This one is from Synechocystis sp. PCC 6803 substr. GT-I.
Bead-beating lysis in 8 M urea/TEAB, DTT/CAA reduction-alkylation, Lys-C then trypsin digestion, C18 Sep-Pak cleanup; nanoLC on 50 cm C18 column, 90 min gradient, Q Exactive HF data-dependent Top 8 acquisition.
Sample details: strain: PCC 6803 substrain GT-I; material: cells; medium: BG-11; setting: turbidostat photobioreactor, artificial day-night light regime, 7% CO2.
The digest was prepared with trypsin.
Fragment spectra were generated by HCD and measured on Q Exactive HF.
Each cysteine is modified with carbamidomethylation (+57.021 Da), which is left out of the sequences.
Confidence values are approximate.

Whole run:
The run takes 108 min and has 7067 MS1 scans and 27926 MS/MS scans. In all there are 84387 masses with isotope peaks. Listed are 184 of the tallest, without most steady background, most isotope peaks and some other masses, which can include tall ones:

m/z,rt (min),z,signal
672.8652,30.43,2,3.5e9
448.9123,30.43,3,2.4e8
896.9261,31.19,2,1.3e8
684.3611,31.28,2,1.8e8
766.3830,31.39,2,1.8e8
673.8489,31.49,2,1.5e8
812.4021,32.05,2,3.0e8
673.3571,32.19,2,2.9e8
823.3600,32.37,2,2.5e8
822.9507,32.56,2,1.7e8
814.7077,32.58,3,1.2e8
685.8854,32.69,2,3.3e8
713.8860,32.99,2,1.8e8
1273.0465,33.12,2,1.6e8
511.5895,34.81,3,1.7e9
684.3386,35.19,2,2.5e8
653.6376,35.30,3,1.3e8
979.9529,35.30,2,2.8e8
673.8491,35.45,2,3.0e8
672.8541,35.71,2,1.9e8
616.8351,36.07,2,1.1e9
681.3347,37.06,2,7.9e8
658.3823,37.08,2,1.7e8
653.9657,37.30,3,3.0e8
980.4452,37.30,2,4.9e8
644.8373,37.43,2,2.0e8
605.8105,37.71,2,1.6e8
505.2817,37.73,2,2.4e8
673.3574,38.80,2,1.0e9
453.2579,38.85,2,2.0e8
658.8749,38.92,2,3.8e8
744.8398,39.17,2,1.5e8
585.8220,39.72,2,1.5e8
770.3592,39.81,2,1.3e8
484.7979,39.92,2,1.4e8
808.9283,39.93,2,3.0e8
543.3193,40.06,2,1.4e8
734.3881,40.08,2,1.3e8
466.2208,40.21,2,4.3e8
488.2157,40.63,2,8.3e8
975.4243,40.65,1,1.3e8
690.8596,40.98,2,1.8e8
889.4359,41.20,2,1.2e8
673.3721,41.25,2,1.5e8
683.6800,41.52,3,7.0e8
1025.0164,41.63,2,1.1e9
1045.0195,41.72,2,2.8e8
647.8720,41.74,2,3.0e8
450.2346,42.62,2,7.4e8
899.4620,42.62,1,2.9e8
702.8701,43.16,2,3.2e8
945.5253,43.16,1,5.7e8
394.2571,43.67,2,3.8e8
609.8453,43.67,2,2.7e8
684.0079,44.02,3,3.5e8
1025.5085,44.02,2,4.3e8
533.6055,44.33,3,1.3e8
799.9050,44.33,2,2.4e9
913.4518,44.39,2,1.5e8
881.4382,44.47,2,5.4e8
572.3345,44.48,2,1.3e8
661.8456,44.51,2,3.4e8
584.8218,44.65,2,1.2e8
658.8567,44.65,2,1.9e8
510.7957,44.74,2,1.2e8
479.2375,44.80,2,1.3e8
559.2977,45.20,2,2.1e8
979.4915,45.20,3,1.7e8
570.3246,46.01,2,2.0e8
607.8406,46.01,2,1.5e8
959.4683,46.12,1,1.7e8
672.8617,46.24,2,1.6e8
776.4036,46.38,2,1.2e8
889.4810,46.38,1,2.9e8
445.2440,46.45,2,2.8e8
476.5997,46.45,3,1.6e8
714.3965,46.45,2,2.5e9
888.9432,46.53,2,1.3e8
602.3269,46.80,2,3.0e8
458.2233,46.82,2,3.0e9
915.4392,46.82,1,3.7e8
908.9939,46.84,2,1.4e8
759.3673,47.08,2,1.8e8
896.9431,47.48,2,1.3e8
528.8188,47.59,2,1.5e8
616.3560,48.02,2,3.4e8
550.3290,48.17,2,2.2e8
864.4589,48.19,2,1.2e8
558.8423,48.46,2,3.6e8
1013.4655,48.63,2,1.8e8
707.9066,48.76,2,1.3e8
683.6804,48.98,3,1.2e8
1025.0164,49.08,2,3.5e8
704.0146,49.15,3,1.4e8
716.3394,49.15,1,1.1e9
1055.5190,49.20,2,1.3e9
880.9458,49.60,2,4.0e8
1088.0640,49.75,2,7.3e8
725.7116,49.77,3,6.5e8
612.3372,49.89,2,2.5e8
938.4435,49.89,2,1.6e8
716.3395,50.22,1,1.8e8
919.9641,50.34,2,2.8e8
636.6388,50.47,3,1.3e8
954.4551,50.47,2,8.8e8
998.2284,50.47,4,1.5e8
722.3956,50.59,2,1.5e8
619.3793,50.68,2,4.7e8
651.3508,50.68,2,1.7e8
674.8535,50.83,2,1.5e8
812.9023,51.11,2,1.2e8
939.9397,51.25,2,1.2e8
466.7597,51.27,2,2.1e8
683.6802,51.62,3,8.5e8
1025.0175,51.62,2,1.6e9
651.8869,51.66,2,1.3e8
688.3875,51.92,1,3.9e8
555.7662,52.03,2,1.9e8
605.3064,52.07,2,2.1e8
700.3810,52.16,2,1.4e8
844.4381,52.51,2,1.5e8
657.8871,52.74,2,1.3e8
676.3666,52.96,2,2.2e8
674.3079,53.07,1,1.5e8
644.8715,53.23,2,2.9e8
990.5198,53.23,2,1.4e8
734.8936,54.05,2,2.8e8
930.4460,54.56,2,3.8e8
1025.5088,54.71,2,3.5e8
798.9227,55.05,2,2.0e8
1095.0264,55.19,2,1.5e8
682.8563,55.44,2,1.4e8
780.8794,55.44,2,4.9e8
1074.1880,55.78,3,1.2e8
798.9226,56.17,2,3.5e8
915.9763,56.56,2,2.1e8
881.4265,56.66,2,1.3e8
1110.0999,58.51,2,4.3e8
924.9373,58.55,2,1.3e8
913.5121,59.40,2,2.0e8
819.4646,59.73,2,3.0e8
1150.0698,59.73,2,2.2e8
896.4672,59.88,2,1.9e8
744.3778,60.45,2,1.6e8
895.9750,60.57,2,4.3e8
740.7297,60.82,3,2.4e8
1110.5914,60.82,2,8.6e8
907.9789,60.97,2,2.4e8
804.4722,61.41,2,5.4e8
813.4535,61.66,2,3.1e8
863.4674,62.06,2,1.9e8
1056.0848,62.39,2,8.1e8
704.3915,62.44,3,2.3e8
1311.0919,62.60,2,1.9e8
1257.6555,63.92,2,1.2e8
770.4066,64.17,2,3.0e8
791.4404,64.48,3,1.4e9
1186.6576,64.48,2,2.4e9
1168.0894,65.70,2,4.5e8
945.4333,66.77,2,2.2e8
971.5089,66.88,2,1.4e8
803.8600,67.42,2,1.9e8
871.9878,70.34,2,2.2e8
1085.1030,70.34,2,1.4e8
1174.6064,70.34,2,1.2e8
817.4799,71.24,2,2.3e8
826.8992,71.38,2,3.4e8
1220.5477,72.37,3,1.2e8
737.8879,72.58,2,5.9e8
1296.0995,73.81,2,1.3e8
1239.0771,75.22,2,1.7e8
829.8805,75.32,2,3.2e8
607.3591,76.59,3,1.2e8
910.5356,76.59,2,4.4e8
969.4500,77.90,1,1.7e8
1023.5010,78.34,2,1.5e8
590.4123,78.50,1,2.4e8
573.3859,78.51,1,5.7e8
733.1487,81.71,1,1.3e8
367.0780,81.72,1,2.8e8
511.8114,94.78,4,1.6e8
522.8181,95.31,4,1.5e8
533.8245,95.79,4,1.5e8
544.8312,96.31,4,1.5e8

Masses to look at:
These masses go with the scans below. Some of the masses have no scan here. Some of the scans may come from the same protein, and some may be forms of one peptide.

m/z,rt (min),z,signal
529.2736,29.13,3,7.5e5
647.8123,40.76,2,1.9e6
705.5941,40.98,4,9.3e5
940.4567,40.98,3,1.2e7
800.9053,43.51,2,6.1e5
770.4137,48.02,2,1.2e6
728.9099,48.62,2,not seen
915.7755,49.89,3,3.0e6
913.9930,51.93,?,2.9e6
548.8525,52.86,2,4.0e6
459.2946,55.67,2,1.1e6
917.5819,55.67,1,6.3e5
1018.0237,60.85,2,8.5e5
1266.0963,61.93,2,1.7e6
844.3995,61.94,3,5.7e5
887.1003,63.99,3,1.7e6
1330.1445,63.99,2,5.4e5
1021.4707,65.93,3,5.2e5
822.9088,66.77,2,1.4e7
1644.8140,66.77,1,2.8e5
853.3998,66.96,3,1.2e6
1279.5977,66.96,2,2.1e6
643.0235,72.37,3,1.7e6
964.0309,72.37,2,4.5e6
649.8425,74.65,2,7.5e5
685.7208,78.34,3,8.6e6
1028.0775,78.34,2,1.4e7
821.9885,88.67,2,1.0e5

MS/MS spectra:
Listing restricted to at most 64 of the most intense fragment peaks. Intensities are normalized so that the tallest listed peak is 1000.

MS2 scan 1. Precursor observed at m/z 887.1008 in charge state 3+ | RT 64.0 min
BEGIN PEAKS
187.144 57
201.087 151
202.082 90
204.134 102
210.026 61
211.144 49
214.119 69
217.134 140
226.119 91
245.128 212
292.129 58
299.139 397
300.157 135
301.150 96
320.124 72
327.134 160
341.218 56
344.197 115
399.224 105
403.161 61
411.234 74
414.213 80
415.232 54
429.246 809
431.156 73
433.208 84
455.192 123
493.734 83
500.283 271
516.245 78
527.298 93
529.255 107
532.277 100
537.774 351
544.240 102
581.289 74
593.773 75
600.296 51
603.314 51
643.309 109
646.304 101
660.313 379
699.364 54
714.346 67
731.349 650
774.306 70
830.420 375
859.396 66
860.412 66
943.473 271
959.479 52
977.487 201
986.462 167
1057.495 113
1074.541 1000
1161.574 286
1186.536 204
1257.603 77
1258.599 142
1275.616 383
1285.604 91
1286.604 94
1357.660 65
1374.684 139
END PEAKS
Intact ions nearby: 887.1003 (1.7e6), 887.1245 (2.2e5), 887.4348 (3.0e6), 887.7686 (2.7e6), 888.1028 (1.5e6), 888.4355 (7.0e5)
Peaks accounted for: y(2) = 204.134, y(4) = 429.246, y(5) = 500.283, y(6) = 660.313, y(7) = 731.349, y(8) = 830.420, y(9) = 977.487, y(10) = 1074.541, y(10)^2 = 537.774, y(11) = 1161.574, y(11)^2 = 581.289, y(12) = 1275.616, y(13) = 1374.684, b(2) = 327.134, b(3) = 455.192, b(6) = 774.306, b(8) = 986.462, b(9) = 1057.495, b(10) = 1186.536, b(11) = 1285.604, y(4)-H2O = 411.234, y(10)-NH3^2 = 529.255, y(12)-H2O = 1257.603, y(12)-NH3 = 1258.599, y(13)-NH3 = 1357.660, a(2) = 299.139, AE internal = 201.087, NS internal = 202.082, VN internal = 214.119, PF-CO internal = 217.134, PQ internal = 226.119, PF internal = 245.128, YQ internal = 292.129, VAE internal = 300.157, VNS internal = 301.150, N[Deamidated]GF internal = 320.124, PFV internal = 344.197, VAEV internal = 399.224, PFVA internal = 415.232, N[Deamidated]GFI internal = 433.208, PFVACA internal = 646.304, b(11) iso1 = 1286.604
ID: YYQN[Deamidated]GFIVAEVVNSPFVACAPQGK (fairly confident)

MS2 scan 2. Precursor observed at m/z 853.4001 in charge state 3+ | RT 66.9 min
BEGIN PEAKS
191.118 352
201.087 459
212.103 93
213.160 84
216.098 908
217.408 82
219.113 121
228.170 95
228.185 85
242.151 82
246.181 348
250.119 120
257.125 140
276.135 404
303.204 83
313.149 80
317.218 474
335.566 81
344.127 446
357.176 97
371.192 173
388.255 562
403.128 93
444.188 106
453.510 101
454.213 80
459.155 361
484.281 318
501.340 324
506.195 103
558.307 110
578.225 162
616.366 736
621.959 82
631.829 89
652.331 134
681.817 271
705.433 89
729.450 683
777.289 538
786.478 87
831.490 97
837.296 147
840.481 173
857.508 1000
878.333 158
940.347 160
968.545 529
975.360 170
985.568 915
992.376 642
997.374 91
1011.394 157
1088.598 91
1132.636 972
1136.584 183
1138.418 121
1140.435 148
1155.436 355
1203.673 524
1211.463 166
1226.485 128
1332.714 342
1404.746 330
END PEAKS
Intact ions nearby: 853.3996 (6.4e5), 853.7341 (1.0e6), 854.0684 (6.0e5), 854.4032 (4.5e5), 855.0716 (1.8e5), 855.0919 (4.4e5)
Peaks accounted for: y(2) = 246.181, y(3) = 317.218, y(4) = 388.255, y(5) = 501.340, y(6) = 616.366, y(7) = 729.450, y(8) = 857.508, y(9) = 985.568, y(10) = 1132.636, y(11) = 1203.673, y(12) = 1332.714, b(2) = 216.098, b(3) = 313.149, b(4) = 444.188, b(8) = 878.333, b(9) = 992.376, b(10) = 1155.436, b(11) = 1226.485, y(2)-H2O = 228.170, y(8)-NH3 = 840.481, y(9)-NH3 = 968.545, y(9)-H2O^2 = 484.281, y(10)-NH3^2 = 558.307, b(10)-NH3 = 1138.418, AF-CO internal = 191.118, AE internal = 201.087, NP internal = 212.103, AF internal = 219.113, QL internal = 242.151, QQ internal = 257.125, FQ internal = 276.135, PMD internal = 344.127, QLD internal = 357.176, DLAA internal = 371.192, PMDD internal = 459.155
ID: TNPMDDGFNYAEAFQQLDLAAVK (confident)

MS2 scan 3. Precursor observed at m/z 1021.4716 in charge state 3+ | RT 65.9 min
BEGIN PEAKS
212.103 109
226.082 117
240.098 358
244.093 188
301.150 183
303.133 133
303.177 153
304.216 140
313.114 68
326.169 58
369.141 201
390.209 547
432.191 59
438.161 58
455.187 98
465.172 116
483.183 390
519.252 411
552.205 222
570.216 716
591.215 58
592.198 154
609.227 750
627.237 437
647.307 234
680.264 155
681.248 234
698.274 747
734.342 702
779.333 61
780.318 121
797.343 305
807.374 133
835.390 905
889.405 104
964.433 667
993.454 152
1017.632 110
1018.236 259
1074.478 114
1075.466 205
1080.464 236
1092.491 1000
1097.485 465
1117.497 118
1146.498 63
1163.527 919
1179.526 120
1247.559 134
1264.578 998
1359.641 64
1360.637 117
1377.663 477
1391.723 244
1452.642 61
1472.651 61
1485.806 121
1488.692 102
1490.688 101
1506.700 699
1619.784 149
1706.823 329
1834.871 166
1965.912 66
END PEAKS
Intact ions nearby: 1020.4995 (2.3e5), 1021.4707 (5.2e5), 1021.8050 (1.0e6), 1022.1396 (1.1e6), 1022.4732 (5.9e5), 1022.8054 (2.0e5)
Peaks accounted for: y(2) = 303.177, y(3) = 390.209, y(4) = 519.252, y(5) = 647.307, y(6) = 734.342, y(7) = 835.390, y(8) = 964.433, y(9) = 1092.491, y(10) = 1163.527, y(11) = 1264.578, y(12) = 1377.663, y(13) = 1506.700, y(14) = 1619.784, y(15) = 1706.823, y(16) = 1834.871, y(17) = 1965.912, b(2) = 240.098, b(3) = 369.141, b(4) = 483.183, b(5) = 570.216, b(6) = 627.237, b(7) = 698.274, b(8) = 797.343, b(11) = 1097.485, y(9)-H2O = 1074.478, y(9)-NH3 = 1075.466, y(10)-NH3 = 1146.498, y(11)-NH3 = 1247.559, y(12)-H2O = 1359.641, y(12)-NH3 = 1360.637, y(13)-H2O = 1488.692, b(4)-H2O = 465.172, b(5)-H2O = 552.205, b(6)-H2O = 609.227, b(7)-H2O = 680.264, b(7)-NH3 = 681.248, b(8)-H2O = 779.333, b(8)-NH3 = 780.318, b(11)-NH3 = 1080.464, a(2) = 212.103, a(4) = 455.187, EN-H2O internal = 226.082, EN internal = 244.093, VSN internal = 301.150, SNVM internal = 432.191
ID: [Gln->pyro-Glu]-QQENSGAVSNVMQSIELTAQETSQESQR (confident)

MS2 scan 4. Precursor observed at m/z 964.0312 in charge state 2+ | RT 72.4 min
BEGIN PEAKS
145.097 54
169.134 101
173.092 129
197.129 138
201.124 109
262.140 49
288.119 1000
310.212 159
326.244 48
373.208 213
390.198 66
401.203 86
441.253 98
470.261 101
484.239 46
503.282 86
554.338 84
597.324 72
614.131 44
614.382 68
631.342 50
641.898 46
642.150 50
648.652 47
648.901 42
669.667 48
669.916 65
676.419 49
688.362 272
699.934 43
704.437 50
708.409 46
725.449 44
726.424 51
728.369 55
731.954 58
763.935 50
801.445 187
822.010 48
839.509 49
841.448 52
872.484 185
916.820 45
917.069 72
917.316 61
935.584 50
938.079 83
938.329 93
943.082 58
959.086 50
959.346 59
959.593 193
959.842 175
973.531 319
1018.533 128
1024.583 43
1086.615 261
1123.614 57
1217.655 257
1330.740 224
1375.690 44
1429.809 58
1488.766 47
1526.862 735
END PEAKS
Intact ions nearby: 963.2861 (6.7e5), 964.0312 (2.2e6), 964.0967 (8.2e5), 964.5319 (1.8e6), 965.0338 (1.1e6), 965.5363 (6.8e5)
Peaks accounted for: y(2) = 262.140, y(3) = 390.198, y(4) = 503.282, y(5) = 631.342, y(6) = 688.362, y(7) = 801.445, y(8) = 872.484, y(9) = 973.531, y(10) = 1086.615, y(11) = 1217.655, y(12) = 1330.740, y(13) = 1429.809, y(14) = 1526.862, y(14)^2 = 763.935, b(2) = 173.092, b(3) = 288.119, b(4) = 401.203, b(6) = 597.324, b(8) = 841.448, a(2) = 145.097, a(4) = 373.208, PV-CO internal = 169.134, PV internal = 197.129, IPV internal = 310.212, PVLM internal = 441.253, PVLML internal = 554.338
ID: TADIPVLMLTALGQIQDK (confident)
Likely co-fragmented peptide: VLLILDEIPENVFLSGR [z=2] - b(3) = 326.244, y(9) = 1018.533, y(12) = 1375.690, y(13) = 1488.766

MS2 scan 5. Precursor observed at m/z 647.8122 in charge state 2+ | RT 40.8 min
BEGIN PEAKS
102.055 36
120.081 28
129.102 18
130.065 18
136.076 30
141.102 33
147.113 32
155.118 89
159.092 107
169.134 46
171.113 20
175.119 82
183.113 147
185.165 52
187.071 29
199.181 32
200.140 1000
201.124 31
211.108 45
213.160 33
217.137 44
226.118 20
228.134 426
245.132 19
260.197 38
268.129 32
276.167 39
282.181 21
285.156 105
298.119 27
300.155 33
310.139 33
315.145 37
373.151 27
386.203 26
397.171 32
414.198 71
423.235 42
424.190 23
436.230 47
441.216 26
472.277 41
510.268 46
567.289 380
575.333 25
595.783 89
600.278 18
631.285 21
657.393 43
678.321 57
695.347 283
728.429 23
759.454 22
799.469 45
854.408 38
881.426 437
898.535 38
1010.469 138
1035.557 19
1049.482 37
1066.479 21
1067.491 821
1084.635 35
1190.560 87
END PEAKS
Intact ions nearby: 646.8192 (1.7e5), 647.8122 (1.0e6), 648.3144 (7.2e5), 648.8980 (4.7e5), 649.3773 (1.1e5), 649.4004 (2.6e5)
Peaks accounted for: y(1) = 175.119, y(2) = 276.167, y(3) = 423.235, y(4) = 510.268, y(5) = 567.289, y(6) = 695.347, y(7) = 881.426, y(7)^2 = 441.216, y(8) = 1010.469, y(9) = 1067.491, b(2) = 228.134, b(3) = 285.156, b(4) = 414.198, b(5) = 600.278, y(6)-NH3 = 678.321, y(9)-H2O = 1049.482, b(2)-NH3 = 211.108, b(3)-NH3 = 268.129, b(4)-NH3 = 397.171, a(2) = 200.140, a(4) = 386.203, LG internal = 171.113, GE internal = 187.071, LGE internal = 300.155, WQ internal = 315.145, GEW internal = 373.151, immonium E = 102.055, immonium F = 120.081, immonium W = 159.092
ID: NLGEWQGSFTR (confident)

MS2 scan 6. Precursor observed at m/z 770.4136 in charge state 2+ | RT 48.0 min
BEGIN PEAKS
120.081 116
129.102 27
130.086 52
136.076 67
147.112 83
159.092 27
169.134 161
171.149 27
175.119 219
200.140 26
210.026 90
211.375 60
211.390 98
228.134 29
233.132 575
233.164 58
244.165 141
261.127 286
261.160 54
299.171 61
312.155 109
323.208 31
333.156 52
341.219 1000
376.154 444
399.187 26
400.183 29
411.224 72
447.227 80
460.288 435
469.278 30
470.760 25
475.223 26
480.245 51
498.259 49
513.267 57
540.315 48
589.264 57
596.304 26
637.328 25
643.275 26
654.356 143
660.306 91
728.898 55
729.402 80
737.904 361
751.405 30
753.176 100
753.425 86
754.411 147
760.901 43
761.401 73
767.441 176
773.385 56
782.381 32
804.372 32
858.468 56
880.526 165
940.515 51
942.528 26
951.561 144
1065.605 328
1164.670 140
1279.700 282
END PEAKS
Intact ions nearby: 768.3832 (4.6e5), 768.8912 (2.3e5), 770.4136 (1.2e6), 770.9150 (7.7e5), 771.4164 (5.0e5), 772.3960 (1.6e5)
Peaks accounted for: y(1) = 147.112, y(2) = 244.165, y(3) = 341.219, y(4) = 469.278, y(5) = 540.315, y(6) = 654.356, y(7) = 767.441, y(8) = 880.526, y(9) = 951.561, y(10) = 1065.605, y(11) = 1164.670, y(12) = 1279.700, b(2) = 261.127, b(3) = 376.154, b(4) = 475.223, b(5) = 589.264, b(6) = 660.306, b(7) = 773.385, y(1)-H2O = 129.102, y(1)-NH3 = 130.086, y(3)-H2O = 323.208, y(6)-NH3 = 637.328, b(3)-CH4SO = 312.155, b(4)-CH4SO = 411.224, b(6)-CH4SO = 596.304, b(6)-NH3 = 643.275, a(2) = 233.132, a(4) = 447.227, precursor-H2O^2 = 761.401, IN-CO internal = 200.140, IN internal = 228.134, NAL internal = 299.171, DVNA internal = 400.183
ID: M[Oxidation]IDVNALINAQPPK (confident)

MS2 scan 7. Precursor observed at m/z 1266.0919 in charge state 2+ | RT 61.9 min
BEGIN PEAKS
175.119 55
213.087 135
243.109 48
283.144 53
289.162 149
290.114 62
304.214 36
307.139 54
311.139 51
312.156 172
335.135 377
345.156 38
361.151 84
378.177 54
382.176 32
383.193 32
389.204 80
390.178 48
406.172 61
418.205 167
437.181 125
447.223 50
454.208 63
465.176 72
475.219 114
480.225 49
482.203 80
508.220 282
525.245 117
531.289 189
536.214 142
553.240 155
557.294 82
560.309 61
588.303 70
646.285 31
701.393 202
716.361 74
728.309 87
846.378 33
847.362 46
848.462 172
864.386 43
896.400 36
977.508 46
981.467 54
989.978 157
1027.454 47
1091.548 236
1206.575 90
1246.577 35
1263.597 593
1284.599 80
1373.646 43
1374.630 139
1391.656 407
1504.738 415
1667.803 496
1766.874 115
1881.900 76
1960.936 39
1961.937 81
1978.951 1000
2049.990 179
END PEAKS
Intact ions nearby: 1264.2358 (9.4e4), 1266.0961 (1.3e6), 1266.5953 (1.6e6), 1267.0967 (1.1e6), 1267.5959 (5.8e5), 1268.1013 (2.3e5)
Peaks accounted for: y(1) = 175.119, y(2) = 289.162, y(3) = 418.205, y(4) = 531.289, y(6) = 701.393, y(7) = 848.462, y(8) = 977.508, y(9) = 1091.548, y(10) = 1206.575, y(11) = 1263.597, y(12) = 1391.656, y(13) = 1504.738, y(14) = 1667.803, y(15) = 1766.874, y(16) = 1881.900, y(17) = 1978.951, y(17)^2 = 989.978, y(18) = 2049.990, b(3) = 335.135, b(4) = 482.203, b(5) = 553.240, b(8) = 864.386, b(9) = 1027.454, y(11)-NH3 = 1246.577, y(12)-H2O = 1373.646, y(12)-NH3 = 1374.630, y(17)-H2O = 1960.936, y(17)-NH3 = 1961.937, y(17)-NH3^2 = 981.467, b(4)-NH3 = 465.176, b(5)-NH3 = 536.214, b(8)-H2O = 846.378, b(8)-NH3 = 847.362, a(3) = 307.139, a(4) = 454.208, a(5) = 525.245, PD internal = 213.087, YF-CO internal = 283.144, YF internal = 311.139, PDV internal = 312.156, YFA internal = 382.176, APDV internal = 383.193, EFGL internal = 447.223, PDVY internal = 475.219, PDVYL internal = 588.303, PDVYLQ internal = 716.361
ID: GNYFAPDVYLQGDNEFGLLENR (confident)

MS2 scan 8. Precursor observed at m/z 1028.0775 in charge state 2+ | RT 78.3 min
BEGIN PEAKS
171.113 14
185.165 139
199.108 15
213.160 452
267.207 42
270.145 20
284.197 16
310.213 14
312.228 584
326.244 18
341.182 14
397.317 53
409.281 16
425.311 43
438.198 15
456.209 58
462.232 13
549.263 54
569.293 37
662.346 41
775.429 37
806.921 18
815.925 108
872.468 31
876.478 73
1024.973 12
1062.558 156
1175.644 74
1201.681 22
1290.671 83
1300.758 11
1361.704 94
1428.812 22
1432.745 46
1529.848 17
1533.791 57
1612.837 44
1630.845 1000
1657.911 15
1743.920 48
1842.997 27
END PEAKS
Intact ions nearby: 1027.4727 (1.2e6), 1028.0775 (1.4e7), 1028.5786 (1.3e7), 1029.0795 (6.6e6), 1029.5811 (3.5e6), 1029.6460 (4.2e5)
Peaks accounted for: y(4) = 462.232, y(5) = 549.263, y(6) = 662.346, y(7) = 775.429, y(8) = 876.478, y(9) = 1062.558, y(10) = 1175.644, y(11) = 1290.671, y(12) = 1361.704, y(13) = 1432.745, y(14) = 1533.791, y(15) = 1630.845, y(15)^2 = 815.925, y(16) = 1743.920, y(16)^2 = 872.468, y(17) = 1842.997, b(2) = 213.160, b(3) = 312.228, b(4) = 425.311, y(15)-H2O = 1612.837, y(15)-H2O^2 = 806.921, a(2) = 185.165, a(4) = 397.317, PT-CO internal = 171.113, PT internal = 199.108, PTA internal = 270.145, VIP internal = 310.213, PTAA internal = 341.182, VVIP internal = 409.281, PTAAD internal = 456.209, PTAADI internal = 569.293
ID: LVVIPTAADIWTLLSTGER (confident)

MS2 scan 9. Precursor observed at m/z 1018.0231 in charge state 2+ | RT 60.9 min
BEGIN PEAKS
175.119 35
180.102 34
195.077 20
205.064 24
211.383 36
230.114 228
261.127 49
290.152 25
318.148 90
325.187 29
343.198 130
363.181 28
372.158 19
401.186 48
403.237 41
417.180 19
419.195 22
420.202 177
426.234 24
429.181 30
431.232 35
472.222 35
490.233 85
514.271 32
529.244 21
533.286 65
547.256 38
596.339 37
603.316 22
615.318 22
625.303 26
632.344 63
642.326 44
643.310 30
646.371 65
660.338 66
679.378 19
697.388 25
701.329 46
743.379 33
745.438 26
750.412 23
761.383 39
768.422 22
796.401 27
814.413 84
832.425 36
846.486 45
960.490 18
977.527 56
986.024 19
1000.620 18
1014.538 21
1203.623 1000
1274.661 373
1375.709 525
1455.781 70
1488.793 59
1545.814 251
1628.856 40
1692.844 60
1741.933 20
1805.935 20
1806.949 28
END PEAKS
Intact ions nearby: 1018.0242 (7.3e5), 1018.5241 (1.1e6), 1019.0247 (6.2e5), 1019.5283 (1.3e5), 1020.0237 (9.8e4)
Peaks accounted for: y(1) = 175.119, y(3) = 363.181, y(4) = 420.202, y(5) = 533.286, y(6) = 646.371, y(7) = 745.438, y(8) = 846.486, y(9) = 977.527, y(11) = 1203.623, y(12) = 1274.661, y(13) = 1375.709, y(14) = 1488.793, y(15) = 1545.814, y(16) = 1692.844, y(17) = 1805.935, b(2) = 230.114, b(3) = 343.198, b(4) = 490.233, b(5) = 547.256, b(6) = 660.338, b(7) = 761.383, b(8) = 832.425, y(16)-CH4SO = 1628.856, y(17)-CH4SO = 1741.933, b(3)-H2O = 325.187, b(4)-CH4SO = 426.234, b(4)-H2O = 472.222, b(5)-H2O = 529.244, b(6)-CH4SO = 596.339, b(6)-H2O = 642.326, b(6)-NH3 = 643.310, b(7)-CH4SO = 697.388, b(7)-H2O = 743.379, b(8)-CH4SO = 768.422, b(8)-H2O = 814.413, a(6) = 632.344, precursor-CH4SO^2 = 986.024, M[Oxidation]G internal = 205.064, LM[Oxidation] internal = 261.127, LM[Oxidation]G internal = 318.148, M[Oxidation]GLT internal = 419.195, APEM internal = 429.181, LM[Oxidation]GL internal = 431.232, y(17) iso1 = 1806.949
ID: TQLM[Oxidation]GLTAPEMTVLIGGMR (confident)

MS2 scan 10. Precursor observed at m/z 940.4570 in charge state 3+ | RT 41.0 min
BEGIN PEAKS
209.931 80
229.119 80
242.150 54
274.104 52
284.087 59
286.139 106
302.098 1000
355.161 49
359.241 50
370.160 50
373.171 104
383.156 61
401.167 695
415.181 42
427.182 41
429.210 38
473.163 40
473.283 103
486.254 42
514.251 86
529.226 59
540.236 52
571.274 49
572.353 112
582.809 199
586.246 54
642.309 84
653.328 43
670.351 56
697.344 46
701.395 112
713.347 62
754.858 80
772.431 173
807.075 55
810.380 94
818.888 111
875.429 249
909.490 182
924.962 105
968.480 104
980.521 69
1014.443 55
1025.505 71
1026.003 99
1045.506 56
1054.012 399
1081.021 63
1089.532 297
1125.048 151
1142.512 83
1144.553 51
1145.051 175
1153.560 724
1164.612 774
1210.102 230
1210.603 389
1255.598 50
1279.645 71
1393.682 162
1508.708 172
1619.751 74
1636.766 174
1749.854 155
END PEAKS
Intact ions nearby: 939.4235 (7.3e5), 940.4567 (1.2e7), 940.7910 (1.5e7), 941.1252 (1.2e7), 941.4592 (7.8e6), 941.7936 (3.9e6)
Peaks accounted for: y(3) = 359.241, y(4) = 473.283, y(5) = 572.353, y(6) = 701.395, y(7) = 772.431, y(8) = 909.490, y(9) = 980.521, y(11) = 1164.612, y(11)^2 = 582.809, y(12) = 1279.645, y(13) = 1393.682, y(13)^2 = 697.344, y(14) = 1508.708, y(14)^2 = 754.858, y(15) = 1636.766, y(15)^2 = 818.888, y(16) = 1749.854, y(16)^2 = 875.429, y(17)^2 = 924.962, y(18)^2 = 968.480, y(19)^2 = 1025.505, y(20)^2 = 1054.012, y(21)^2 = 1089.532, y(22)^2 = 1125.048, y(23)^2 = 1153.560, y(24)^2 = 1210.102, b(3) = 302.098, b(4) = 401.167, b(5) = 514.251, b(6) = 571.274, b(7) = 642.309, b(8) = 713.347, y(15)-NH3 = 1619.751, y(15)-NH3^2 = 810.380, y(20)-NH3^2 = 1045.506, y(21)-NH3^2 = 1081.021, y(23)-H2O^2 = 1144.553, y(23)-NH3^2 = 1145.051, b(3)-H2O = 284.087, b(4)-H2O = 383.156, a(3) = 274.104, a(4) = 373.171, a(5) = 486.254, EV internal = 229.119, IQ internal = 242.150, GEV internal = 286.139, QDND internal = 473.163, y(19)^2 iso1 = 1026.003, y(24)^2 iso1 = 1210.603
ID: DGEVIGAAGNSVIQDNDPSAHAEVNAIR (confident)

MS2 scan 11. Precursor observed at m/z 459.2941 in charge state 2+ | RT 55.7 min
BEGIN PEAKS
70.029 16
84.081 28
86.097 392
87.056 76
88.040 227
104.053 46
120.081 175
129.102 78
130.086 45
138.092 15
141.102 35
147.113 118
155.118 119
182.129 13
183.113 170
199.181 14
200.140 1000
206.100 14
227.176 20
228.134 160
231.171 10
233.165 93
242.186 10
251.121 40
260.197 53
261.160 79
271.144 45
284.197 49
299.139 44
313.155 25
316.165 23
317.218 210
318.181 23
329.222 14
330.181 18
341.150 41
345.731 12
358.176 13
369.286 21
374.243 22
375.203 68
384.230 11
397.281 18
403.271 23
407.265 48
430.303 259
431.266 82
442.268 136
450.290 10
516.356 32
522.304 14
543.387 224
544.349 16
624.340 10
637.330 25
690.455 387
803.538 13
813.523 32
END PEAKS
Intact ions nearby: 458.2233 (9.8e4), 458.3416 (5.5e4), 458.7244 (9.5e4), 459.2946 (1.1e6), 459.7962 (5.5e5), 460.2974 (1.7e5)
Peaks accounted for: y(1) = 147.113, y(2) = 260.197, y(3) = 317.218, y(4) = 430.303, y(5) = 543.387, y(6) = 690.455, y(6)^2 = 345.731, y(7) = 803.538, b(2) = 228.134, b(3) = 375.203, y(1)-H2O = 129.102, y(1)-NH3 = 130.086, y(2)-H2O = 242.186, b(3)-NH3 = 358.176, a(1) = 87.056, a(2) = 200.140, precursor-H2O^2 = 450.290, IL-CO internal = 199.181, IL internal = 227.176, LF-CO internal = 233.165, LF internal = 261.160, ILG internal = 284.197, LFI internal = 374.243, ILGL internal = 397.281, FILG internal = 431.266, immonium K-NH3 = 84.081, immonium L/I = 86.097, immonium F = 120.081
ID: NLFILGLK (confident)

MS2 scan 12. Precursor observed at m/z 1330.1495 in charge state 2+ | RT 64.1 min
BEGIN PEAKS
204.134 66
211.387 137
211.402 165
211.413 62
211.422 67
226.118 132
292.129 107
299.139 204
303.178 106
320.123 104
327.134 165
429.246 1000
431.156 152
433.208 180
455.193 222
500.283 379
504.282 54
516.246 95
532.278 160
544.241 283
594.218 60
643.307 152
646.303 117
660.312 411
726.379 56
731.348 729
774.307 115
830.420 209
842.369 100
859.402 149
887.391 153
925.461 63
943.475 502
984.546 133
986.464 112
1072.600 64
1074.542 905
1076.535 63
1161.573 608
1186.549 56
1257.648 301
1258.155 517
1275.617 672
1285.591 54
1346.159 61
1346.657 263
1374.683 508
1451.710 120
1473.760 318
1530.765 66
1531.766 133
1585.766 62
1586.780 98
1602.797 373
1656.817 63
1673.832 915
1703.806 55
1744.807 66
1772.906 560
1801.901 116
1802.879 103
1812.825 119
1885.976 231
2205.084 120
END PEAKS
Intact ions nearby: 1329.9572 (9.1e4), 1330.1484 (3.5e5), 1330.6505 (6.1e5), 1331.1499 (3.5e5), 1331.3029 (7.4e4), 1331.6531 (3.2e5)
The same neutral mass as scan 1, at another charge and at about the same time. The peaks in common include that scan's y(5), y(6), y(7), y(8), y(10), y(11), y(12) and y(13).
Peaks accounted for: y(2) = 204.134, y(4) = 429.246, y(5) = 500.283, y(6) = 660.312, y(7) = 731.348, y(8) = 830.420, y(10) = 1074.542, y(11) = 1161.573, y(12) = 1275.617, y(13) = 1374.683, y(14) = 1473.760, y(15) = 1602.797, y(16) = 1673.832, y(17) = 1772.906, y(18) = 1885.976, y(21) = 2205.084, b(2) = 327.134, b(3) = 455.193, b(6) = 774.307, b(7) = 887.391, b(8) = 986.464, b(10) = 1186.549, b(14) = 1585.766, y(16)-NH3 = 1656.817, a(2) = 299.139, a(7) = 859.402, PQ internal = 226.118, YQ internal = 292.129, N[Deamidated]GF internal = 320.123, N[Deamidated]GFI internal = 433.208, PFVACA internal = 646.303, b(14) iso1 = 1586.780
ID: YYQN[Deamidated]GFIVAEVVNSPFVACAPQGK (fairly confident)

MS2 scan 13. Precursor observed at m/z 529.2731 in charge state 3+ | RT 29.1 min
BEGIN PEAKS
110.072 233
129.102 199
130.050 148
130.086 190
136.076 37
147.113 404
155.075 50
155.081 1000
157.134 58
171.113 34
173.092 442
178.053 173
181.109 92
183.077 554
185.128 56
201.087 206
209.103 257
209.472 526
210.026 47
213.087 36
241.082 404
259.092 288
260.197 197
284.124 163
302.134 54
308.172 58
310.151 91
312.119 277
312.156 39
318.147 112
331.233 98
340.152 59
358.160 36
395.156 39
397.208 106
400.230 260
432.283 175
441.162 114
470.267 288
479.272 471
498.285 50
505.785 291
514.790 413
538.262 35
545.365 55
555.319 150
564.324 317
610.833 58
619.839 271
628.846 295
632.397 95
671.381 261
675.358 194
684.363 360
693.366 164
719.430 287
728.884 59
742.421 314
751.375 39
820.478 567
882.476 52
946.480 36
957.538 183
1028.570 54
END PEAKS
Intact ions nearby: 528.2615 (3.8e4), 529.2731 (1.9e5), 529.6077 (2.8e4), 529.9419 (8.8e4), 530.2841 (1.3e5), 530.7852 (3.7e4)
Peaks accounted for: y(1) = 147.113, y(2) = 260.197, y(3) = 331.233, y(4) = 432.283, y(5) = 545.365, y(6) = 632.397, y(7) = 719.430, y(8) = 820.478, y(9) = 957.538, y(9)^2 = 479.272, y(10) = 1028.570, y(10)^2 = 514.790, y(11)^2 = 564.324, y(12)^2 = 628.846, y(13)^2 = 693.366, y(14)^2 = 728.884, b(2) = 201.087, y(1)-H2O = 129.102, y(1)-NH3 = 130.086, y(9)-H2O^2 = 470.267, y(10)-H2O^2 = 505.785, y(11)-H2O^2 = 555.319, y(12)-H2O^2 = 619.839, y(13)-H2O^2 = 684.363, b(2)-H2O = 183.077, b(3)-H2O = 312.119, b(4)-H2O = 441.162, a(2) = 173.092, a(3) = 302.134, AL-CO internal = 157.134, VA internal = 171.113, AH-CO internal = 181.109, AL internal = 185.128, AH internal = 209.103, EE-H2O internal = 241.082, EE internal = 259.092, VAH internal = 308.172, AHT internal = 310.151, EEV-H2O internal = 340.152, EEV internal = 358.160, immonium H = 110.072
ID: EAEEVAHTSSLTALK (confident)

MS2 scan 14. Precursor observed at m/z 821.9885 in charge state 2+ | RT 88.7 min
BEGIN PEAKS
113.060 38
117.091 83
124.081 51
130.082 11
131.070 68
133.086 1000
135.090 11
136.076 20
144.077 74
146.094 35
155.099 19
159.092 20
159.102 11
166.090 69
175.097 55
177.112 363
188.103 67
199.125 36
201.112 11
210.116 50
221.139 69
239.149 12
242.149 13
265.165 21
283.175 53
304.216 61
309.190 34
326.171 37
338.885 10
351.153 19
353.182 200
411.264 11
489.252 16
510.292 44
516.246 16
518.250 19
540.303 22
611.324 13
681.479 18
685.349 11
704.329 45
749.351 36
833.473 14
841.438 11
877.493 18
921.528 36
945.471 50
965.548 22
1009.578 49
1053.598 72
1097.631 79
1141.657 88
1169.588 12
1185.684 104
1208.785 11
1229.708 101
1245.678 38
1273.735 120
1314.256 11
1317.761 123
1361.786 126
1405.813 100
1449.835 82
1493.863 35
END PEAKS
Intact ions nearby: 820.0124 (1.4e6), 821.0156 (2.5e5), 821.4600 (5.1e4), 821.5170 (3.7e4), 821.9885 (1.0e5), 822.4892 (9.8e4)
Peaks accounted for: no ion series assigned
ID: no reliable match

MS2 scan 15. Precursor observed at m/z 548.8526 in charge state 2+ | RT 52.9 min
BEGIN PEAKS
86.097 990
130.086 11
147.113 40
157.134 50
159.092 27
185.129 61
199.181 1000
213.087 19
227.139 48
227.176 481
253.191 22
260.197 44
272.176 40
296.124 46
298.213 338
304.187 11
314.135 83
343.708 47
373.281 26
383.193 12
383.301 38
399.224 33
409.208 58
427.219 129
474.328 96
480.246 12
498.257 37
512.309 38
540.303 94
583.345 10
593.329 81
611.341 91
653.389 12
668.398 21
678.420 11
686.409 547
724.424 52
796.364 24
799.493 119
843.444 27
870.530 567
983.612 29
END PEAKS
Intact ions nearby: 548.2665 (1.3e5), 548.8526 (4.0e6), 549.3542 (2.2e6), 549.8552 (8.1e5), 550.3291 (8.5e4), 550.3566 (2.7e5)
Peaks accounted for: y(1) = 147.113, y(2) = 260.197, y(3) = 373.281, y(4) = 474.328, y(6) = 686.409, y(6)^2 = 343.708, y(7) = 799.493, y(8) = 870.530, y(9) = 983.612, b(2) = 227.176, b(3) = 298.213, b(7) = 724.424, y(1)-NH3 = 130.086, y(6)-H2O = 668.398, a(2) = 199.181, IA-CO internal = 157.134, IA internal = 185.129, PD internal = 213.087, PDT-H2O internal = 296.124, PDT internal = 314.135, LPDT internal = 427.219, PDTLI internal = 540.303, immonium L/I = 86.097
ID: LIALPDTLIK (confident)

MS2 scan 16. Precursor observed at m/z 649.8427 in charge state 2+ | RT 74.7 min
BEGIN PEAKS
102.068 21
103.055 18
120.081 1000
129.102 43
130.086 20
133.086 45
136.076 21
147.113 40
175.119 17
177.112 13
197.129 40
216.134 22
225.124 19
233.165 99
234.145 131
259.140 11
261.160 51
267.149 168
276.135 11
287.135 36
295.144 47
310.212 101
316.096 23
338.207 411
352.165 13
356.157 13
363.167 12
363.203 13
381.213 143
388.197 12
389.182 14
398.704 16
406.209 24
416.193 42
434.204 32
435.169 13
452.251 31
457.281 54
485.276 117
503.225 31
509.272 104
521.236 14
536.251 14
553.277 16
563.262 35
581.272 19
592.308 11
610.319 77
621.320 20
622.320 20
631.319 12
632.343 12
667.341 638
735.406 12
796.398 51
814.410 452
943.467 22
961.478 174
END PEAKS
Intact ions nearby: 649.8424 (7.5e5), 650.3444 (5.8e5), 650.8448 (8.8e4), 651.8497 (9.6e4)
Peaks accounted for: y(1) = 147.113, y(2) = 234.145, y(3) = 381.213, y(4) = 452.251, y(5) = 509.272, y(6) = 610.319, y(7) = 667.341, y(8) = 814.410, y(9) = 961.478, b(2) = 225.124, b(3) = 338.207, b(4) = 485.276, b(5) = 632.343, y(1)-H2O = 129.102, y(1)-NH3 = 130.086, y(2)-H2O = 216.134, y(3)-H2O = 363.203, y(6)-H2O = 592.308, y(8)-H2O = 796.398, y(8)-H2O^2 = 398.704, y(9)-H2O = 943.467, a(2) = 197.129, a(3) = 310.212, a(4) = 457.281, IF-CO internal = 233.165, IF internal = 261.160, FF-CO internal = 267.149, GAF internal = 276.135, GTGA internal = 287.135, FF internal = 295.144, FFG internal = 352.165, FGTG internal = 363.167, immonium F = 120.081
ID: [Gln->pyro-Glu]-QIIFFGTGAFSK (confident)

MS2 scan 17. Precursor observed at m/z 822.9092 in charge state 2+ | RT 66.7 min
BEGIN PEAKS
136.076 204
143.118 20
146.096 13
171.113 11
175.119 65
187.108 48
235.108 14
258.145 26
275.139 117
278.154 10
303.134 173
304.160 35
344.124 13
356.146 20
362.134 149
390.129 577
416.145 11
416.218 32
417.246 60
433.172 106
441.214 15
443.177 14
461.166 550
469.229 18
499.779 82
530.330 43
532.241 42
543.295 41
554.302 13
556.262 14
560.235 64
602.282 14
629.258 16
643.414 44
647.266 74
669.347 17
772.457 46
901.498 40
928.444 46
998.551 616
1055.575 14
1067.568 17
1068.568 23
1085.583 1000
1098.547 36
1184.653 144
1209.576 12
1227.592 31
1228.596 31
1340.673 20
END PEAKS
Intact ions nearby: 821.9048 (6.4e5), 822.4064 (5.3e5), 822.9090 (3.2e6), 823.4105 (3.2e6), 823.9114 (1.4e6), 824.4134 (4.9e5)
Peaks accounted for: y(1) = 175.119, y(2) = 304.160, y(3) = 417.246, y(4) = 530.330, y(5) = 643.414, y(6) = 772.457, y(7) = 901.498, y(8) = 998.551, y(8)^2 = 499.779, y(9) = 1085.583, y(9)^2 = 543.295, y(10) = 1184.653, b(3) = 390.129, b(4) = 461.166, b(5) = 560.235, b(6) = 647.266, y(9)-H2O = 1067.568, b(6)-H2O = 629.258, a(3) = 362.134, a(4) = 433.172, a(5) = 532.241, AV-CO internal = 143.118, AV internal = 171.113, VS internal = 187.108, YA internal = 235.108, AVS internal = 258.145, PEE internal = 356.146, SPEE internal = 443.177, PEEL internal = 469.229, immonium Y = 136.076, y(9)-H2O iso1 = 1068.568
ID: [Gln->pyro-Glu]-QDYAVSPEELLLER (confident)

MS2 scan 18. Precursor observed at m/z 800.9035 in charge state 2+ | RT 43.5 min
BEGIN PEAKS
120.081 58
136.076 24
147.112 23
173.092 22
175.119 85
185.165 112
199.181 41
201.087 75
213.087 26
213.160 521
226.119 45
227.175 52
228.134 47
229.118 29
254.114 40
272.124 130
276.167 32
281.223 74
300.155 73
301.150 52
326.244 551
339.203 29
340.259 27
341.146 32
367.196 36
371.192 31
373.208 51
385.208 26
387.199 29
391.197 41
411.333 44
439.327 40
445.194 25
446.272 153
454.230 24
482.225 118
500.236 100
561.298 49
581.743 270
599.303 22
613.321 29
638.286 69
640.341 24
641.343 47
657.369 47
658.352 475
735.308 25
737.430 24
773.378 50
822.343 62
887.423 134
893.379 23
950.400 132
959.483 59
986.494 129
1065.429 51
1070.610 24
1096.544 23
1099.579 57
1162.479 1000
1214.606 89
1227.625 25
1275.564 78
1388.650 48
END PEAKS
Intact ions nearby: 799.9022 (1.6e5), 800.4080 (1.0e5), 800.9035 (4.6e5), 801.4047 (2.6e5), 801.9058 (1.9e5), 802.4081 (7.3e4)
Peaks accounted for: y(1) = 175.119, y(3) = 387.199, y(6) = 735.308, y(7) = 822.343, y(8) = 893.379, y(9) = 950.400, y(10) = 1065.429, y(11) = 1162.479, y(11)^2 = 581.743, y(12) = 1275.564, y(12)^2 = 638.286, y(13) = 1388.650, b(2) = 213.160, b(3) = 326.244, b(4) = 439.327, b(12) = 1214.606, a(2) = 185.165, a(4) = 411.333, LL-CO internal = 199.181, PD internal = 213.087, LL internal = 227.175, LLL internal = 340.259, PDGA internal = 341.146
ID: VLLLPDGASSCTPDR (confident)

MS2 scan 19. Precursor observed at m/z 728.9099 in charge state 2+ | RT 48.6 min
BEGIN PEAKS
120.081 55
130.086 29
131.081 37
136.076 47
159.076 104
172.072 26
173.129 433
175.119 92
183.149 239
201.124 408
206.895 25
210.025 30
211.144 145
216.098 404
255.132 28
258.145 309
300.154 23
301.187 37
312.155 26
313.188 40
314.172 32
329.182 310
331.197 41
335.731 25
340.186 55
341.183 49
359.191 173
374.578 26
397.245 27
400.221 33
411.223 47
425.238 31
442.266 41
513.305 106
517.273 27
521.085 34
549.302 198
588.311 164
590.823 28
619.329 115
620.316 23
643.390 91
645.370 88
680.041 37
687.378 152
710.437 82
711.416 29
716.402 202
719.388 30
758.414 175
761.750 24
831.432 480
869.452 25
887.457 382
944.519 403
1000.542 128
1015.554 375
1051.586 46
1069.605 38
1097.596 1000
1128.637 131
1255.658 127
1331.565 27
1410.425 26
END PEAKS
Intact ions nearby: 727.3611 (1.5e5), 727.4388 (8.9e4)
Peaks accounted for: y(1) = 175.119, y(6) = 645.370, y(7) = 716.402, y(8) = 831.432, y(9) = 944.519, y(10) = 1015.554, y(11) = 1128.637, b(2) = 216.098, b(3) = 329.182, b(4) = 442.266, b(5) = 513.305, b(3)-NH3 = 312.155, b(4)-NH3 = 425.238, a(3) = 301.187, ALN[Deamidated] internal = 300.154, IQA internal = 313.188, ASIQ internal = 400.221
ID: TNLLALN[Deamidated]ASIQAAR (confident)

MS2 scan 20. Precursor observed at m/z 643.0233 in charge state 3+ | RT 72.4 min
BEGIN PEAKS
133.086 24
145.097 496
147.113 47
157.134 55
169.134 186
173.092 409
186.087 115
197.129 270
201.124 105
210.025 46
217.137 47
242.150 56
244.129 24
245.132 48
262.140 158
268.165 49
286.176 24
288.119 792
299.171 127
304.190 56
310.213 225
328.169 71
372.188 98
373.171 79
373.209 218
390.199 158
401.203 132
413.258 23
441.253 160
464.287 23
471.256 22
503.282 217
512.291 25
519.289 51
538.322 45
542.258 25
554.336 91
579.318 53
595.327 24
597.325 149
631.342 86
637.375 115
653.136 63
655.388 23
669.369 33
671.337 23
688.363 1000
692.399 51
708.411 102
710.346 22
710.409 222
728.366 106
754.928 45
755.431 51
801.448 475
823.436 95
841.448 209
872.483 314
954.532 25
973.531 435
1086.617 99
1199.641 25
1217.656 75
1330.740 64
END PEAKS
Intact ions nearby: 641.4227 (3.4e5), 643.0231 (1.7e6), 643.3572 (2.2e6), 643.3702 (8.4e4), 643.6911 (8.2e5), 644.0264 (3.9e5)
The same neutral mass as scan 4, in a different charge state and at about the same time. Recurring here: scan 4's y(5), y(6), y(7), y(8), y(9), y(10), y(11) and y(12).
Peaks accounted for: y(1) = 147.113, y(2) = 262.140, y(3) = 390.199, y(4) = 503.282, y(5) = 631.342, y(6) = 688.363, y(7) = 801.448, y(8) = 872.483, y(9) = 973.531, y(10) = 1086.617, y(11) = 1217.656, y(12) = 1330.740, b(2) = 173.092, b(3) = 288.119, b(4) = 401.203, b(6) = 597.325, b(7) = 710.409, b(8) = 841.448, b(9) = 954.532, y(2)-H2O = 244.129, y(3)-H2O = 372.188, y(3)-NH3 = 373.171, y(6)-NH3 = 671.337, y(11)-H2O = 1199.641, y(14)-H2O^2 = 754.928, b(6)-H2O = 579.318, b(7)-H2O = 692.399, b(8)-H2O = 823.436, a(2) = 145.097, a(4) = 373.209, PV-CO internal = 169.134, GQ internal = 186.087, PV internal = 197.129, LM-CO internal = 217.137, QI internal = 242.150, LM internal = 245.132, LTA-H2O internal = 268.165, LTA internal = 286.176, LGQ internal = 299.171, IPV internal = 310.213, PVLM internal = 441.253, PVLML internal = 554.336, PVLMLT internal = 655.388, y(14)-H2O^2 iso1 = 755.431
ID: TADIPVLMLTALGQIQDK (confident)

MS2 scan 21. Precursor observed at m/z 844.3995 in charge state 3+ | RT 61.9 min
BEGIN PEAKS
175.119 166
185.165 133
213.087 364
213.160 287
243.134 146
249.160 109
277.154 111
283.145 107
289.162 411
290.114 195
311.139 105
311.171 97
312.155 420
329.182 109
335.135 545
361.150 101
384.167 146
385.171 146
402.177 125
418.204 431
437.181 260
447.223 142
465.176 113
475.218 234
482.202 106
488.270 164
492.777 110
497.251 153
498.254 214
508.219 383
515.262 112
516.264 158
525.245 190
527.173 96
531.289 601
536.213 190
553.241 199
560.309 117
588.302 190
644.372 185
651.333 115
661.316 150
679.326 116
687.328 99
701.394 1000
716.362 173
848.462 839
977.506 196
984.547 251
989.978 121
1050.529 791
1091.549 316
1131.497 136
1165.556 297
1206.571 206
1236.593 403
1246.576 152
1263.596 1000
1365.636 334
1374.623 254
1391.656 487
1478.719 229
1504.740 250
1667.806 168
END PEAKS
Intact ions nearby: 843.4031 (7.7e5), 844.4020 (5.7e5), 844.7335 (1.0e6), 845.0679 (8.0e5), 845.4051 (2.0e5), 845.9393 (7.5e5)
The same neutral mass as scan 7, in a different charge state and at about the same time. Recurring here: scan 7's y(8), y(9), y(10), y(11), y(12), y(13), y(14) and y(17)^2.
Peaks accounted for: y(1) = 175.119, y(2) = 289.162, y(3) = 418.204, y(4) = 531.289, y(5) = 644.372, y(6) = 701.394, y(7) = 848.462, y(8) = 977.506, y(9) = 1091.549, y(10) = 1206.571, y(11) = 1263.596, y(12) = 1391.656, y(13) = 1504.740, y(14) = 1667.806, y(17)^2 = 989.978, b(3) = 335.135, b(4) = 482.202, b(5) = 553.241, y(11)-NH3 = 1246.576, y(12)-NH3 = 1374.623, y(12)-H2O^2 = 687.328, b(4)-NH3 = 465.176, b(5)-NH3 = 536.213, a(5) = 525.245, PD internal = 213.087, LE internal = 243.134, YL-CO internal = 249.160, YL internal = 277.154, YF-CO internal = 283.145, YF internal = 311.139, PDV internal = 312.155, EFGL internal = 447.223, PDVY internal = 475.218, PDVYL internal = 588.302, PDVYLQ internal = 716.362
ID: GNYFAPDVYLQGDNEFGLLENR (confident)

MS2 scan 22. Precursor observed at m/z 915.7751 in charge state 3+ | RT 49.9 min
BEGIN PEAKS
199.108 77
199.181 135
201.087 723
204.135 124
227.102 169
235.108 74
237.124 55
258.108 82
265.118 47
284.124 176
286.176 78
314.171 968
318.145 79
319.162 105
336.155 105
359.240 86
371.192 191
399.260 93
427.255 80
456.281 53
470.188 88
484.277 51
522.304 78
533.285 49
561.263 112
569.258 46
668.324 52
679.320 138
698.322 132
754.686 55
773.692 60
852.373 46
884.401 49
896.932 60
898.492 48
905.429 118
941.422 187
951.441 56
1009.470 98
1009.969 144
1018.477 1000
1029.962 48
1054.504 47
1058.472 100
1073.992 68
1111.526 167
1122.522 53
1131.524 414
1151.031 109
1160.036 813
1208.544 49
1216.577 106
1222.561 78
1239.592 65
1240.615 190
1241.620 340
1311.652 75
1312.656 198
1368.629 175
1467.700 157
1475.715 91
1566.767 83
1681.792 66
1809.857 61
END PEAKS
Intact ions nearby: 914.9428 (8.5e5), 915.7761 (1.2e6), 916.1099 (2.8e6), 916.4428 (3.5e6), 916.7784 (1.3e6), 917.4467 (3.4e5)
Peaks accounted for: y(2) = 204.135, y(3) = 319.162, y(5) = 561.263, y(6) = 698.322, y(7) = 884.401, y(8) = 941.422, y(9) = 1054.504, y(10) = 1111.526, y(11) = 1239.592, y(12) = 1368.629, y(13) = 1467.700, y(14) = 1566.767, y(15) = 1681.792, y(17) = 1809.857, y(17)^2 = 905.429, y(19)^2 = 1018.477, y(21)^2 = 1131.524, y(22)^2 = 1160.036, y(23)^2 = 1216.577, b(2) = 201.087, b(3) = 314.171, b(4) = 427.255, b(5) = 484.277, y(11)-NH3 = 1222.561, y(19)-H2O^2 = 1009.470, y(19)-NH3^2 = 1009.969, y(20)-H2O^2 = 1073.992, y(21)-H2O^2 = 1122.522, y(22)-H2O^2 = 1151.031, a(3) = 286.176, a(4) = 399.260, a(5) = 456.281, PE-CO internal = 199.108, PE internal = 227.102, EQ internal = 258.108, GPE internal = 284.124, PEGAD internal = 470.188, PEGADV internal = 569.258
ID: AELIGPEPEGADVVEQGLGWHNQN[Deamidated]GK (confident)

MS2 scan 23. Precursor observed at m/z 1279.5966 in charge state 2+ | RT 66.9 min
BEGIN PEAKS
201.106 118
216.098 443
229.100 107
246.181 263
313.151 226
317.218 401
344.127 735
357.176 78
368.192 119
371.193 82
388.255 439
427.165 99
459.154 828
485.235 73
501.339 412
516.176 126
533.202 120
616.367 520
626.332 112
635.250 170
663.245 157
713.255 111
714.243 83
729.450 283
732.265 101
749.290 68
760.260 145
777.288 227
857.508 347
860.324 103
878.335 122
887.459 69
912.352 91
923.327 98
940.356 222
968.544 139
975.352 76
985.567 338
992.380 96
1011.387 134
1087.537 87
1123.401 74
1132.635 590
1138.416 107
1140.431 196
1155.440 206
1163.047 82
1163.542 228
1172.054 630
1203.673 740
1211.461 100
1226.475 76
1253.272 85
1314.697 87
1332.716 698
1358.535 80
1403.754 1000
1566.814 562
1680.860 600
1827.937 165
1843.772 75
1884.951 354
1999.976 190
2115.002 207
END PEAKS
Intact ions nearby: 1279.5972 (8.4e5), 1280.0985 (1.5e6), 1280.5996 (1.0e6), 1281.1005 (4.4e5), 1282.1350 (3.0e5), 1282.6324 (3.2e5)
Same neutral mass as scan 2, at another charge and at about the same time. Recurring here: scan 2's y(5), y(6), y(7), y(8), y(9), y(10), y(11) and y(12).
Peaks accounted for: y(2) = 246.181, y(3) = 317.218, y(4) = 388.255, y(5) = 501.339, y(6) = 616.367, y(7) = 729.450, y(8) = 857.508, y(9) = 985.567, y(10) = 1132.635, y(11) = 1203.673, y(12) = 1332.716, y(13) = 1403.754, y(14) = 1566.814, y(15) = 1680.860, y(16) = 1827.937, y(17) = 1884.951, y(18) = 1999.976, y(19) = 2115.002, y(21)^2 = 1172.054, b(2) = 216.098, b(3) = 313.151, b(8) = 878.335, b(9) = 992.380, b(10) = 1155.440, b(11) = 1226.475, y(9)-NH3 = 968.544, y(12)-H2O = 1314.697, y(21)-H2O^2 = 1163.047, y(21)-NH3^2 = 1163.542, b(4)-NH3 = 427.165, b(7)-H2O = 713.255, b(7)-NH3 = 714.243, b(8)-H2O = 860.324, b(9)-NH3 = 975.352, b(10)-NH3 = 1138.416, PM-CO internal = 201.106, PM internal = 229.100, PMD internal = 344.127, QLD internal = 357.176, DLAA internal = 371.193, PMDD internal = 459.154, QQLD internal = 485.235, PMDDG internal = 516.176, PMDDGF internal = 663.245
ID: TNPMDDGFNYAEAFQQLDLAAVK (confident)

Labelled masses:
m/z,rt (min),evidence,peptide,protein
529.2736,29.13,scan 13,EAEEVAHTSSLTALK,mcpA
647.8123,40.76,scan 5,NLGEWQGSFTR,Sll0497 protein (Q55492)
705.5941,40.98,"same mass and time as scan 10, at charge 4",DGEVIGAAGNSVIQDNDPSAHAEVNAIR,Sll0051 protein (Q55162)
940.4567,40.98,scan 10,DGEVIGAAGNSVIQDNDPSAHAEVNAIR,Sll0051 protein (Q55162)
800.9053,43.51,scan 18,VLLLPDGASSCTPDR,Sll0497 protein (Q55492)
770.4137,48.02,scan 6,M[Oxidation]IDVNALINAQPPK,Slr0147 protein (P74446)
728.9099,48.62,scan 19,TNLLALN[Deamidated]ASIQAAR,mcpA
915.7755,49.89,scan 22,AELIGPEPEGADVVEQGLGWHNQN[Deamidated]GK,katG
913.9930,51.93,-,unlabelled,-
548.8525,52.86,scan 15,LIALPDTLIK,Slr0147 protein (P74446)
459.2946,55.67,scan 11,NLFILGLK,Slr0147 protein (P74446)
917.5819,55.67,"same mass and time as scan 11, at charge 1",NLFILGLK,Slr0147 protein (P74446)
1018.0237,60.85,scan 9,TQLM[Oxidation]GLTAPEMTVLIGGMR,katG
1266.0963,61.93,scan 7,GNYFAPDVYLQGDNEFGLLENR,Slr0147 protein (P74446)
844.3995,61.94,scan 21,GNYFAPDVYLQGDNEFGLLENR,Slr0147 protein (P74446)
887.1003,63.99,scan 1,YYQN[Deamidated]GFIVAEVVNSPFVACAPQGK,Slr0147 protein (P74446)
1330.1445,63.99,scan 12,YYQN[Deamidated]GFIVAEVVNSPFVACAPQGK,Slr0147 protein (P74446)
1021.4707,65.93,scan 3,[Gln->pyro-Glu]-QQENSGAVSNVMQSIELTAQETSQESQR,mcpA
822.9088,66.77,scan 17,[Gln->pyro-Glu]-QDYAVSPEELLLER,katG
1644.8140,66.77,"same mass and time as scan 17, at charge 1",[Gln->pyro-Glu]-QDYAVSPEELLLER,katG
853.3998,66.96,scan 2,TNPMDDGFNYAEAFQQLDLAAVK,katG
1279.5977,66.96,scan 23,TNPMDDGFNYAEAFQQLDLAAVK,katG
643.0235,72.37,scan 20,TADIPVLMLTALGQIQDK,rpaA
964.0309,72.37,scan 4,TADIPVLMLTALGQIQDK,rpaA
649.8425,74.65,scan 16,[Gln->pyro-Glu]-QIIFFGTGAFSK,Sll0497 protein (Q55492)
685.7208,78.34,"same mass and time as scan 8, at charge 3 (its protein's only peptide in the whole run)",LVVIPTAADIWTLLSTGER,Sll1640 protein (P73046) (rests on one peptide)
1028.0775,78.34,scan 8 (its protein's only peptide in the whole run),LVVIPTAADIWTLLSTGER,Sll1640 protein (P73046) (rests on one peptide)
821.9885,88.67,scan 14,unlabelled,-

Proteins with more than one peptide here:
- Scans 1, 6, 7, 11, 12, 15 and 21: 5 peptides of Slr0147 protein (slr0147, P74446). These scans cover residues 72-107, 112-121, 196-219 and 257-264 of its 292 residues.
- Scans 2, 9, 17, 22 and 23: 4 peptides of Catalase-peroxidase (katG, P73911). These scans cover residues 70-92, 301-326 and 613-645 of its 754 residues.
- Scans 3, 13 and 19: 3 peptides of Methyl-accepting chemotaxis protein (mcpA, P73008). These scans cover residues 646-660, 710-723 and 815-842 of its 869 residues.
- Scans 5, 16 and 18: 3 peptides of Sll0497 protein (sll0497, Q55492). These scans cover residues 12-22, 78-89 and 217-231 of its 275 residues.